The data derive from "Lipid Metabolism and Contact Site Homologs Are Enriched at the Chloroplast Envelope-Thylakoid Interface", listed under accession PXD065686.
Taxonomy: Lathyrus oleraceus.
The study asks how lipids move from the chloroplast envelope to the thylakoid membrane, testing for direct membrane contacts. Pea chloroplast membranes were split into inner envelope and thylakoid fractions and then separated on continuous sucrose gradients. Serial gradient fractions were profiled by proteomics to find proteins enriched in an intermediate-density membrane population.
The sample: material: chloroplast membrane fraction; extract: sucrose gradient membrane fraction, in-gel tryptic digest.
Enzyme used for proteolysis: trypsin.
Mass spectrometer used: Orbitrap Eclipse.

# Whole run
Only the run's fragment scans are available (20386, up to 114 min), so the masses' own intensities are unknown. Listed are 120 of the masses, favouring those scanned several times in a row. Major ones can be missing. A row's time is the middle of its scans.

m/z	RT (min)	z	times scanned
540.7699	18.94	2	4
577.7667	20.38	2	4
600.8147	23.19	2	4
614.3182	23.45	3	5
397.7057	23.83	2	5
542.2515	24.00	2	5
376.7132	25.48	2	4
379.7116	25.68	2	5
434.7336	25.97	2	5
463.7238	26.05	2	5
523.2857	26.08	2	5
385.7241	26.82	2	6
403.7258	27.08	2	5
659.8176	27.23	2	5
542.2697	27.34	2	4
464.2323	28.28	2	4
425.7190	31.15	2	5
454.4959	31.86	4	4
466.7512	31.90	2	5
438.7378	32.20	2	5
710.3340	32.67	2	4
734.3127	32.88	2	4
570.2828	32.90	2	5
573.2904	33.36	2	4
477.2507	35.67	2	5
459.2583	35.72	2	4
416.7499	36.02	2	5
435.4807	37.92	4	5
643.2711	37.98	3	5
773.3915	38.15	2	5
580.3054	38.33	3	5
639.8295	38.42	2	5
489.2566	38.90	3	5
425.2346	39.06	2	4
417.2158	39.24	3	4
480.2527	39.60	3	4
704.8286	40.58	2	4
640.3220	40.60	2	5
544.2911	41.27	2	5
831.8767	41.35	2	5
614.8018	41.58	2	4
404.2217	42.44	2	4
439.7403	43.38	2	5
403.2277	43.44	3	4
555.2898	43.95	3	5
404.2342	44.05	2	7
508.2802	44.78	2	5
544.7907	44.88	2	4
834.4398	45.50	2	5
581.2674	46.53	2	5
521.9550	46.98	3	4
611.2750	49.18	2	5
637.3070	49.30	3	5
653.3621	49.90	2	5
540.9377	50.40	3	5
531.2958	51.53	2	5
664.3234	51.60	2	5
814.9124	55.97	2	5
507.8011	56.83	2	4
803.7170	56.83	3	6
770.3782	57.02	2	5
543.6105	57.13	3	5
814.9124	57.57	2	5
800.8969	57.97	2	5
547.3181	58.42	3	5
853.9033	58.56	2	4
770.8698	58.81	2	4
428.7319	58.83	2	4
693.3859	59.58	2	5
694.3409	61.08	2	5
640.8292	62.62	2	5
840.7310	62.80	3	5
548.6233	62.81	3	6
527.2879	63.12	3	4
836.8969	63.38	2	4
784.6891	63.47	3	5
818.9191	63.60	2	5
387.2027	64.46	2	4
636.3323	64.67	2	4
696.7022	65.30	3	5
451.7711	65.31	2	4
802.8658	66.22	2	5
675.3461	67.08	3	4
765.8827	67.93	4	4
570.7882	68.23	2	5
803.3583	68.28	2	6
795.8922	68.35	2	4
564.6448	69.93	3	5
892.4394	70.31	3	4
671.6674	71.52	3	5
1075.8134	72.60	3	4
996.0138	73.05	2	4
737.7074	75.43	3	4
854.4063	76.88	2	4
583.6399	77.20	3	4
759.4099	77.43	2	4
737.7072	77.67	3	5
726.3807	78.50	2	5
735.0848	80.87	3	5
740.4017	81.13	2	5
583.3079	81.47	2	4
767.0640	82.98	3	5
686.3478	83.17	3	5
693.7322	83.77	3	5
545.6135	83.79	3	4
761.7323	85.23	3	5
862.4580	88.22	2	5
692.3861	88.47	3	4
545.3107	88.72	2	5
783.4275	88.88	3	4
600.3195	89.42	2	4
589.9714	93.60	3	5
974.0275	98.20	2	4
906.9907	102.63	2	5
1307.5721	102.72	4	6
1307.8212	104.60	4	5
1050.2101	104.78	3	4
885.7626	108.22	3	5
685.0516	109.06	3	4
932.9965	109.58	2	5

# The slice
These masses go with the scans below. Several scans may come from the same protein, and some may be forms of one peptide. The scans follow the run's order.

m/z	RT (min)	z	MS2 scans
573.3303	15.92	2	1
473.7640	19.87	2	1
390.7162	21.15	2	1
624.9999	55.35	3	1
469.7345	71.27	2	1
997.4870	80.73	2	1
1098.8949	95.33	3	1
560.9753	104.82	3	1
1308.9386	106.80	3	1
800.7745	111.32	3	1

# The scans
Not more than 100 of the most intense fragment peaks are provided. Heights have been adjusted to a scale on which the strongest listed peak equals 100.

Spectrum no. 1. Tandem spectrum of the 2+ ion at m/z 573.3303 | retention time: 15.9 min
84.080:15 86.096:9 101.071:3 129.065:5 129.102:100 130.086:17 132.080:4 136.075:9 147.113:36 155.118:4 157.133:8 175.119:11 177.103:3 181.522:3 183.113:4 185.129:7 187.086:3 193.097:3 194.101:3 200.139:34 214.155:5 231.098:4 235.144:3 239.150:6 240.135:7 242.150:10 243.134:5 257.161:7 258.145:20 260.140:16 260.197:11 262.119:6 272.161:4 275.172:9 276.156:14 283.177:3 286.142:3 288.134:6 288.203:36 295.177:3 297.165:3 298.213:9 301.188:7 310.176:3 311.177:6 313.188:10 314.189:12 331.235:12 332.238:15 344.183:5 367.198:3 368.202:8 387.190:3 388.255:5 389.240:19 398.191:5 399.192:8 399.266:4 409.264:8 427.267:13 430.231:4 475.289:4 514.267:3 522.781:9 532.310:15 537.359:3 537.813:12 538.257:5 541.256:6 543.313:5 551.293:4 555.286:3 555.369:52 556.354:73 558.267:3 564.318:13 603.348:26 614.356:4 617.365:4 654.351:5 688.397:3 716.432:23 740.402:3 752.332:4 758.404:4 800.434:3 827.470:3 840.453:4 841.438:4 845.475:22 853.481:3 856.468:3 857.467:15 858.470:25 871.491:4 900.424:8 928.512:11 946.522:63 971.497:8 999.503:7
Fragment ions: y1-H2O (129.102) | y9 (946.522) | y1 (147.113) | b2 (200.139) | y6 (603.348) | y7 (716.432) | y8 (845.475) | y2-NH3 (258.145) | y1-NH3 (130.086) | y5 (532.310) | K-NH3 immonium (84.080) | y10++ (537.813) | y9-H2O (928.512) | LAG internal (242.150) | y2 (275.172) | L/I immonium (86.096) | y2-H2O (257.161) | b3 (301.188) | b5 (543.313) | y3 (388.255) | TEL internal (344.183) | b7-NH3 (654.351) | b4 (430.231) | b9 (871.491) | b6 (614.356) | b5++ (272.161) | y4 (475.289) | b2-NH3 (183.113) | b8 (758.404) | b8-H2O (740.402) | b3-H2O (283.177) | Q immonium (101.071) | b9-H2O (853.481) | y8-H2O (827.470)
Likeliest peptide: AKTELAGSIQK
Assignment confidence: 0.99

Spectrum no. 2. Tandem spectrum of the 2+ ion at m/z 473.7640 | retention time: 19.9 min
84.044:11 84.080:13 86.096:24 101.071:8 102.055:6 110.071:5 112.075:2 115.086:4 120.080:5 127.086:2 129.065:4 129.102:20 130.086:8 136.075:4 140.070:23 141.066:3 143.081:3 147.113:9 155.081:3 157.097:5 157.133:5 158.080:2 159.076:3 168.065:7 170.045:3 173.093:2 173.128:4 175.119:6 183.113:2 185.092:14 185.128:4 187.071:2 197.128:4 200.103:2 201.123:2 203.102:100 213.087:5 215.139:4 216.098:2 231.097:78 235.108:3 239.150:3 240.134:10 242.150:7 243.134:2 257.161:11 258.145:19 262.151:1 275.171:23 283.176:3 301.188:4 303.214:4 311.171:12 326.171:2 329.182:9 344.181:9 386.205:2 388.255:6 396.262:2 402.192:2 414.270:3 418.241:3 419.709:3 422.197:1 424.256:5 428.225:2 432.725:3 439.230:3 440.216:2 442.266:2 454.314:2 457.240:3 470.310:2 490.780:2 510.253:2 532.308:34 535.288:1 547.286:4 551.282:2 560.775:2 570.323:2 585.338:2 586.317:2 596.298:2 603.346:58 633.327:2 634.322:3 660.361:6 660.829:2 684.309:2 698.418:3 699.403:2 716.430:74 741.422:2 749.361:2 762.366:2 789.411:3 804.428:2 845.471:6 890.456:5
Relative to scan 1, the neutral mass is about 199.13 Da lighter. Shared peaks include scan 1's y1, y2, y3, y5, y6, y7 and y8. Moved by the same mass: scan 1's b4 to 231.097 (b2 here), b5 to 344.181 (b3 here).
Fragment ions: a2 (203.102) | b2 (231.097) | y7 (716.430) | y6 (603.346) | y5 (532.308) | L/I immonium (86.096) | y2 (275.171) | y1-H2O (129.102) | y2-NH3 (258.145) | K-NH3 immonium (84.080) | SIQ-H2O internal (311.171) | y2-H2O (257.161) | E-H2O immonium (84.044) | b3 (344.181) | y1 (147.113) | SIQ internal (329.182) | Q immonium (101.071) | y1-NH3 (130.086) | IQ internal (242.150) | y3 (388.255) | E immonium (102.055) | y8 (845.471) | b2-H2O (213.087) | LA-CO internal (157.133) | SI-CO internal (173.128) | EL-CO internal (215.139) | AG internal (129.065) | LA internal (185.128) | y7-H2O (698.418) | SI internal (201.123) | y7-NH3 (699.403) | b3-H2O (326.171) | y6-NH3 (586.317) | AGS internal (216.098) | y6-H2O (585.338) | GSIQ internal (386.205) | SI-H2O internal (183.113) | EL internal (243.134)
Likeliest peptide: TELAGSIQK
Assignment confidence: 0.99
Further peaks fit a co-eluting peptide: VGAATETELEDRK, 3+, precursor 473.58. Ions: b2 (157.097) | y2 (303.214) | y3 (418.241) | y4 (547.286) | y6 (789.411) | y7 (890.456)

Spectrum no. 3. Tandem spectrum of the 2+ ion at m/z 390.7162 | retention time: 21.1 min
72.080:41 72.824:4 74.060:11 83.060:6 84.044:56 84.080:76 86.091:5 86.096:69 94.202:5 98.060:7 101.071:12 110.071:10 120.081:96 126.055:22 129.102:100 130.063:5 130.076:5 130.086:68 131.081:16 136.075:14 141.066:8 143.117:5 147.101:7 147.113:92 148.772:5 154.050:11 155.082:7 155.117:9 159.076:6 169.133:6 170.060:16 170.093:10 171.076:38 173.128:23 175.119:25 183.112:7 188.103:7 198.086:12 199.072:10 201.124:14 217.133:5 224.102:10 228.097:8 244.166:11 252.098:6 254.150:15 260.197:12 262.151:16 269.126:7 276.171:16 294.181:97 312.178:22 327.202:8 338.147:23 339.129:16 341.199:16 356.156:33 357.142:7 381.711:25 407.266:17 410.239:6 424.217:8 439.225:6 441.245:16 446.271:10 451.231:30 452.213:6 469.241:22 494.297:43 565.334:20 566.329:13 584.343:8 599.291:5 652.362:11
Fragment ions: y1-H2O (129.102) | y2 (294.181) | F immonium (120.081) | y1 (147.113) | K-NH3 immonium (84.080) | L/I immonium (86.096) | y1-NH3 (130.086) | Q-NH3 immonium (84.044) | y4 (494.297) | b4-H2O (356.156) | p-H2O++ (381.711) | SI-CO internal (173.128) | b5-H2O (469.241) | y5 (565.334) | y3 (407.266) | y2-H2O (276.171) | SA-CO internal (131.081) | SI internal (201.124) | b2-H2O (198.086) | a1 (101.071) | y6 (652.362) | b2-NH3 (199.072) | SA-H2O internal (141.066) | b3-H2O (269.126) | a2 (188.103) | b4-NH3 (357.142) | SI-H2O internal (183.112) | SA internal (159.076)
Likeliest peptide: QSASIFK
Assignment confidence: 0.99

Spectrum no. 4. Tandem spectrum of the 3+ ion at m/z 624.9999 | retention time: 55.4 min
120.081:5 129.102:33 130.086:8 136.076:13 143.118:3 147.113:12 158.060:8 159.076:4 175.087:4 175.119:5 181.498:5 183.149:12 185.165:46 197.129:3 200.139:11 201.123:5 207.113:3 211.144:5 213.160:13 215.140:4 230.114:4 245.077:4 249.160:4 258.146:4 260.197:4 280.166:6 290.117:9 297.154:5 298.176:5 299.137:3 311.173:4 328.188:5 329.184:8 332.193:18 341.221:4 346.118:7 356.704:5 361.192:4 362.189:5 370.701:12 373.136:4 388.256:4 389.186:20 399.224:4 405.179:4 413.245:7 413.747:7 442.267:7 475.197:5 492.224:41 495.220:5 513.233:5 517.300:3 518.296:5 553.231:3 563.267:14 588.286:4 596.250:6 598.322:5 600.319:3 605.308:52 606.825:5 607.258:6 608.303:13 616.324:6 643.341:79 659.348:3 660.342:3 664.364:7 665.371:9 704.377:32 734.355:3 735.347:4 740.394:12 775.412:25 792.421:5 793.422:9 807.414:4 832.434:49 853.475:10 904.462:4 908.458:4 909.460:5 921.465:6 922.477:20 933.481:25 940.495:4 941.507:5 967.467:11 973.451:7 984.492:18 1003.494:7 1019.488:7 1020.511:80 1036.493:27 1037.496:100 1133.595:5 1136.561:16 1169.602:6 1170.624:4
Fragment ions: y10 (1020.511) | b6 (643.341) | y5 (605.308) | y8 (832.434) | VL-CO internal (185.165) | y4 (492.224) | y1-H2O (129.102) | y6 (704.377) | y7 (775.412) | y9 (933.481) | y3 (332.193) | VL internal (213.160) | y1 (147.113) | b7++ (370.701) | PL-CO internal (183.149) | b7 (740.394) | b2 (200.139) | b8 (853.475) | y1-NH3 (130.086) | b3 (329.184) | b4 (442.267) | y10-NH3 (1003.494) | C(cam)GQ internal (346.118) | PLS-H2O internal (280.166) | PLS internal (298.176) | y4-NH3 (475.197) | PL internal (211.144) | y11 (1133.595) | IS internal (201.123) | b7-NH3++ (362.189) | y12-H2O++ (606.825) | y2-NH3 (258.146) | TGA internal (230.114) | y5-NH3 (588.286) | PLST internal (399.224) | GAVL internal (341.221) | TG internal (159.076) | b3-H2O (311.173) | SNP internal (299.137)
Likeliest peptide: AKEISNPLSTGAVLC(cam)GQK
Assignment confidence: 0.99

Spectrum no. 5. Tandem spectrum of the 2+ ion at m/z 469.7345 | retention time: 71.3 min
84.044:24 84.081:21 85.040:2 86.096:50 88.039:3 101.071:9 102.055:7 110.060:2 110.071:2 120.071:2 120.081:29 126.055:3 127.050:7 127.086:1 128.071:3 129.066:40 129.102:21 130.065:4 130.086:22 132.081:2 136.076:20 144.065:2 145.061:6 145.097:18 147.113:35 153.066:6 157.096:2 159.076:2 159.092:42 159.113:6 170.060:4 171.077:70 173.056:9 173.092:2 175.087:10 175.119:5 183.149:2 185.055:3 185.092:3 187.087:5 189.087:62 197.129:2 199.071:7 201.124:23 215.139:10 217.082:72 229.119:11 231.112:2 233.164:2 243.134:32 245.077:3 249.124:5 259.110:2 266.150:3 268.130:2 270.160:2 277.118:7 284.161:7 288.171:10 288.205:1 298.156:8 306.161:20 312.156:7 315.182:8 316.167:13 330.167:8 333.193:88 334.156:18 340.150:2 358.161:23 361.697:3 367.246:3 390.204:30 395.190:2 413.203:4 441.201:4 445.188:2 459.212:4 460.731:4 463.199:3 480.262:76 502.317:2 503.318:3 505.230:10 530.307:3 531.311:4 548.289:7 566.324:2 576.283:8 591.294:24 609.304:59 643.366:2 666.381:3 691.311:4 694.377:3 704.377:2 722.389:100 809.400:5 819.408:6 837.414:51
Fragment ions: y5 (722.389) | y2 (333.193) | y3 (480.262) | b2 (217.082) | a2 (189.087) | y4 (609.304) | y6 (837.414) | L/I immonium (86.096) | W immonium (159.092) | y1 (147.113) | LE internal (243.134) | LEF internal (390.204) | F immonium (120.081) | y4-H2O (591.294) | E-H2O immonium (84.044) | DL-CO internal (201.124) | DLE internal (358.161) | y1-NH3 (130.086) | K-NH3 immonium (84.081) | y1-H2O (129.102) | FW-CO internal (306.161) | FW internal (334.156) | y2-NH3 (316.167) | DL internal (229.119) | DLEF internal (505.230) | LE-CO internal (215.139) | LEFW internal (576.283) | b3 (330.167) | y2-H2O (315.182) | EF internal (277.118) | E immonium (102.055) | b3-H2O (312.156) | b2-H2O (199.071) | y6-H2O (819.408) | EF-CO internal (249.124) | p-H2O++ (460.731) | b4-H2O (441.201) | b4 (459.212) | D immonium (88.039) | EFW internal (463.199) | y5++ (361.697) | y5-H2O (704.377) | EFW-H2O internal (445.188) | EF-H2O internal (259.110) | DLE-H2O internal (340.150)
Likeliest peptide: TDLEFWK
Assignment confidence: 0.99

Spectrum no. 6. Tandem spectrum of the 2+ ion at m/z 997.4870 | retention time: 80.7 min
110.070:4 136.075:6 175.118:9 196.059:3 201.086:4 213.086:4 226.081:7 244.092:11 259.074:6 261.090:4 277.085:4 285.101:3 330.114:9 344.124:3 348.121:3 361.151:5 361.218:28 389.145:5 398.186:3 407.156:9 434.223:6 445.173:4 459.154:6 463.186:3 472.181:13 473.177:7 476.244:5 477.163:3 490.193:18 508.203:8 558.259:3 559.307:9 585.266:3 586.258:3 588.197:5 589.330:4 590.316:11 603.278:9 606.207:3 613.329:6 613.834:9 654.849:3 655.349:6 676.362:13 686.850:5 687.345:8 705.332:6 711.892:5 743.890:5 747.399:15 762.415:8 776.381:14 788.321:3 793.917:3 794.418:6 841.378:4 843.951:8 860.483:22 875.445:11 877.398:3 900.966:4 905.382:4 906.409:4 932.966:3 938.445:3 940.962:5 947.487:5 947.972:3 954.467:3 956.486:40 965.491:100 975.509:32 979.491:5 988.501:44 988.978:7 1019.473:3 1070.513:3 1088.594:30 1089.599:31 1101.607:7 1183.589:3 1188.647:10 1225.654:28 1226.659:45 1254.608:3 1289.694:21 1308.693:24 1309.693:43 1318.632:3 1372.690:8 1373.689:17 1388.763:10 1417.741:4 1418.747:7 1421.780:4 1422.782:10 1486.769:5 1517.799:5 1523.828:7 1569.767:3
Fragment ions: p-CH4SO++ (965.491) | y13 (1289.694) | y8 (776.381) | y6 (590.316) | y9 (875.445) | y14 (1388.763) | y12 (1188.647) | b3-H2O (330.114) | y11 (1101.607) | p-NH3++ (988.978) | y7 (705.332) | y4 (434.223) | b2-H2O (259.074) | b4-H2O (459.154) | y15 (1517.799) | b5-H2O (588.197) | y18-CH4SO++ (900.966) | b2 (277.085) | b2-CH4SO (213.086) | b3 (348.121) | y18++ (932.966) | b5 (606.207) | b4 (477.163) | b7-H2O (788.321)
Likeliest peptide: EM(ox)AEEVTSILVADGVSAEK
Assignment confidence: 0.99
Further peaks fit a co-eluting peptide: ENYTIM(ox)HLDLASLDSVR, 2+, precursor 996.99. Ions: y1 (175.118) | b2 (244.092) | y3 (361.218) | b3 (407.156) | y4 (476.244) | b4 (508.203) | y5 (589.330) | y6 (676.362) | y7 (747.399) | y8 (860.483) | b7 (905.382) | y9 (975.509) | y10 (1088.594) | y11 (1225.654) | y12 (1372.690)

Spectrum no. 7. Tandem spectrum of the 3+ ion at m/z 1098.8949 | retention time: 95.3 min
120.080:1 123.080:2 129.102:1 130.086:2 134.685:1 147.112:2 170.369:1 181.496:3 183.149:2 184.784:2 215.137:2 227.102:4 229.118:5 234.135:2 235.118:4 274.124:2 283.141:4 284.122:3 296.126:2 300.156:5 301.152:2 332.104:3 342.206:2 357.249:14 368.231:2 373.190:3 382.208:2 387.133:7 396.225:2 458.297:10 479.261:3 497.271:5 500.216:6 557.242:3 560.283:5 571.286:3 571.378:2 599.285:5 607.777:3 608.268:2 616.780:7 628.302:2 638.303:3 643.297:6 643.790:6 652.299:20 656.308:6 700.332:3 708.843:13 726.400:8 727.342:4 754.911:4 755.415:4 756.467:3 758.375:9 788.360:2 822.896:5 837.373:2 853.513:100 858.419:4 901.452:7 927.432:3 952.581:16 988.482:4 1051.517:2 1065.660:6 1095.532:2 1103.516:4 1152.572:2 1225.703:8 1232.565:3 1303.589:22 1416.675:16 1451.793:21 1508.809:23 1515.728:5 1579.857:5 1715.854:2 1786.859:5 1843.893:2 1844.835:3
Fragment ions: y8 (853.513) | y14 (1508.809) | b13 (1303.589) | y13 (1451.793) | b13++ (652.299) | b14 (1416.675) | y9 (952.581) | y3 (357.249) | b14++ (708.843) | y4 (458.297) | b15++ (758.375) | y13++ (726.400) | y11 (1225.703) | b12++ (616.780) | PEC(cam) internal (387.133) | b9 (901.452) | b13-H2O++ (643.297) | b13-NH3++ (643.790) | PEC(cam)L internal (500.216) | y10 (1065.660) | y15 (1579.857) | b15 (1515.728) | VE internal (229.118) | b18 (1786.859) | b5 (560.283) | PGQIT internal (497.271) | b6-H2O (599.285) | VEA internal (300.156) | b16++ (822.896) | PE internal (227.102) | b11 (1103.516) | b17++ (858.419) | PGQ internal (283.141) | b2 (235.118) | b10 (988.482) | y14++ 13C (755.415) | y14++ (754.911) | y7 (756.467) | b12 (1232.565) | b12-H2O++ (607.777) | GPE internal (284.122) | b14-NH3++ (700.332) | C(cam)LV internal (373.190) | b8 (788.360) | b12-NH3++ (608.268) | y1 (147.112) | b19 (1843.893) | PGQI internal (396.225) | C(cam)L internal (274.124) | PIGN internal (382.208) | IT internal (215.137) | y5 (571.378) | y1-NH3 (130.086) | y1-H2O (129.102)
Likeliest peptide: HPDPIGNGLSDEAIVEAAGPEC(cam)LVPGQITPIK
Assignment confidence: 0.99

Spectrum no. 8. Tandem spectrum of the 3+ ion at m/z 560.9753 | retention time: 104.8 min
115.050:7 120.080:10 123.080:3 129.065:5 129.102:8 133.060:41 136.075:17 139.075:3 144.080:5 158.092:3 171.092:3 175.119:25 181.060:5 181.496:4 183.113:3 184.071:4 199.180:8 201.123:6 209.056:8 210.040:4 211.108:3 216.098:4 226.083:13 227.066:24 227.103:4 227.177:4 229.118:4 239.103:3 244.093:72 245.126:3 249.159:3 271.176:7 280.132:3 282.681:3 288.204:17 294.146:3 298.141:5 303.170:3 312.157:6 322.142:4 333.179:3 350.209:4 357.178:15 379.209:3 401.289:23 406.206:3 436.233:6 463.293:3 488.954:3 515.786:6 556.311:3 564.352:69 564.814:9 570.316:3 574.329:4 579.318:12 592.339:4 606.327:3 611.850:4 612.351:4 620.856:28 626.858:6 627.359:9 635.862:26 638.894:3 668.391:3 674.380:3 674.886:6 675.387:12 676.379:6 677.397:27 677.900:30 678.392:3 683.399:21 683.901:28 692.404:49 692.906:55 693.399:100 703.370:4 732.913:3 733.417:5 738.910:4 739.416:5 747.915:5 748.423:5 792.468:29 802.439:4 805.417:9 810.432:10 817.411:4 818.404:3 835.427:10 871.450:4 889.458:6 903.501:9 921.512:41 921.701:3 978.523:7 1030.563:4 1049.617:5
Fragment ions: no assignments
Likeliest peptide: unknown

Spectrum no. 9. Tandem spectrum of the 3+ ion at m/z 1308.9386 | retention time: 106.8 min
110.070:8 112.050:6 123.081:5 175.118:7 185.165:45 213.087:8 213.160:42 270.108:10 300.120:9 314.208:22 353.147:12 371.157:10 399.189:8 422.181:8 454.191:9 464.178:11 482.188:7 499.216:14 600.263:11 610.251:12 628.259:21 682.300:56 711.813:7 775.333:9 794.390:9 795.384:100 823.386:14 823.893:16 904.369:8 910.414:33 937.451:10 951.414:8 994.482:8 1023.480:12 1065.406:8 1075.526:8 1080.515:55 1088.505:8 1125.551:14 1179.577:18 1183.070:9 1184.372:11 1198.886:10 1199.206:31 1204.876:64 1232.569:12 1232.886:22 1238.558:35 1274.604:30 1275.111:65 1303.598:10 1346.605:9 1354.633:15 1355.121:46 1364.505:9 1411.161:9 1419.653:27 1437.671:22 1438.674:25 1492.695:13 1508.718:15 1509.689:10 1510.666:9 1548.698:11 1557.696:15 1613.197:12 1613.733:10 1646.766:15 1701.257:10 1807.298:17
Fragment ions: y6 (795.384) | y22++ 13C (1275.111) | y5 (682.300) | y9 (1080.515) | a2 (185.165) | b2 (213.160) | y7 (910.414) | y22++ (1274.604) | y12-H2O (1419.653) | y12 13C (1438.674) | b3 (314.208) | y12 (1437.671) | PDGTQE internal (628.259) | y10 (1179.577) | y14++ 13C (823.893) | y23++ (1354.633) | y13 (1508.718) | y14++ (823.386) | PDGTQ internal (499.216) | y25++ (1492.695) | y8 (1023.480) | y26-NH3++ (1548.698) | TPDG internal (371.157) | y16++ (937.451) | PDG internal (270.108) | b29-NH3++ (1613.733) | PSD internal (300.120) | b8-H2O (794.390) | H immonium (110.070) | y18++ (1075.526) | b10 (1088.505) | y3 (422.181) | PSDV internal (399.189) | PD internal (213.087) | y1 (175.118)
Likeliest peptide: LVTPDGTQEFEC(cam)PSDVYILDHAEEVGIDLPYSC(cam)R
Assignment confidence: 0.99

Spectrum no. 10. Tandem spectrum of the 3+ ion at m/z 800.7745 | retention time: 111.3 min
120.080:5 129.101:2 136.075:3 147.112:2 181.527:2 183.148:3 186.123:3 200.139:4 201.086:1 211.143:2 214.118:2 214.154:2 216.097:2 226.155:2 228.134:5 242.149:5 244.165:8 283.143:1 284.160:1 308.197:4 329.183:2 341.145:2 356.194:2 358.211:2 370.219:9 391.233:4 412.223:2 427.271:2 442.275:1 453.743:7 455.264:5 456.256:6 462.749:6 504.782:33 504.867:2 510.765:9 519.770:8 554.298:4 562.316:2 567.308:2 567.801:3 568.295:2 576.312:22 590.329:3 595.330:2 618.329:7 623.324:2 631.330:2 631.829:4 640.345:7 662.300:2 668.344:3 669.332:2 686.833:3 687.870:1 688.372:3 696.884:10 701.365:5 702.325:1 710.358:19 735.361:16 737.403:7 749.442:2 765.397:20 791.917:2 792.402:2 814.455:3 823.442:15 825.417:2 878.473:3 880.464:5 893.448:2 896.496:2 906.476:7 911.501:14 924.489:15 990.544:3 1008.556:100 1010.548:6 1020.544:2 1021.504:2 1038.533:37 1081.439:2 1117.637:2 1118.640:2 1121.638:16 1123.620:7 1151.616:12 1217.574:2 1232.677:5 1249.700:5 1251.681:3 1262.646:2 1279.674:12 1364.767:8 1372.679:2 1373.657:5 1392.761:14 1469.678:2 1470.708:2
Fragment ions: y8 (1008.556) | b10 (1038.533) | y8++ (504.782) | b11++ (576.312) | PPLFYF internal (765.397) | b7 (710.358) | y9 (1121.638) | b8 (823.442) | b9 (924.489) | y7 (911.501) | b13 (1392.761) | b11 (1151.616) | b12 (1279.674) | b13++ (696.884) | b3 (370.219) | b10-H2O++ (510.765) | a13 (1364.767) | y2 (244.165) | b10++ (519.770) | PPLFY internal (618.329) | b9-H2O++ (453.743) | a11 (1123.620) | b9-H2O (906.476) | b12++ (640.345) | y7++ (456.256) | b9++ (462.749) | y10 (1249.700) | LQ internal (242.149) | y10-NH3 (1232.677) | PPLF internal (455.264) | F immonium (120.080) | y5 (701.365) | NL internal (228.134) | LPP internal (308.197) | y4 (554.298) | b12-NH3++ (631.829) | y3 (391.233) | NL-CO internal (200.139) | a2 (186.123) | b11-NH3++ (567.801) | y6 (814.455) | LP-CO internal (183.148) | Y immonium (136.075) | a12 (1251.681) | b13-NH3++ (688.372) | PLFYF internal (668.344) | b8++ (412.223) | b10-NH3 (1021.504) | TN internal (216.097) | b6 (595.330) | b11-H2O++ (567.308) | LTN internal (329.183) | y2-H2O (226.155) | LQ-CO internal (214.154) | PGAD internal (341.145) | LP internal (211.143) | a9 (896.496) | b12-NH3 (1262.646) | y1-H2O (129.101) | PLF internal (358.211) | NLQ internal (356.194) | y1 (147.112) | b12-H2O++ (631.330) | b2 (214.118)
Likeliest peptide: NVRPGADLTNLQLPPLFYFPK
Assignment confidence: 0.99

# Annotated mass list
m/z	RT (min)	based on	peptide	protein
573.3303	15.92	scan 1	AKTELAGSIQK	MDH
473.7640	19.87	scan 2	TELAGSIQK	MDH
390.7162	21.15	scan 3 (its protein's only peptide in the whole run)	QSASIFK	Uncharacterized protein (A0A9D5A444) (rests on one peptide)
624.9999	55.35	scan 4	AKEISNPLSTGAVLC(cam)GQK	FAD-binding FR-type domain-containing protein (A0A9D5AAH0)
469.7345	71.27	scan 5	TDLEFWK	GABA/polyamine transporter (A0A9D4WX84)
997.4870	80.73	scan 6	EM(ox)AEEVTSILVADGVSAEK	FAD-binding FR-type domain-containing protein (A0A9D5AAH0)
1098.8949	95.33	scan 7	HPDPIGNGLSDEAIVEAAGPEC(cam)LVPGQITPIK	Uncharacterized protein (A0A9D5AVE4)
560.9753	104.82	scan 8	unlabelled	-
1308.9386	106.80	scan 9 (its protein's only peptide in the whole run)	LVTPDGTQEFEC(cam)PSDVYILDHAEEVGIDLPYSC(cam)R	PETF (rests on one peptide)
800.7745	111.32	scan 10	NVRPGADLTNLQLPPLFYFPK	Uncharacterized protein (A0A9D5AN37)

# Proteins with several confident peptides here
- Scans 1 and 2: 2 peptides of Malate dehydrogenase (MDH, Q5JC56). These scans cover residues 339-349 of its 356 residues.
- Scans 4 and 6: 2 peptides of FAD-binding FR-type domain-containing protein (KIW84_065957, A0A9D5AAH0). These scans cover residues 256-292 of its 297 residues.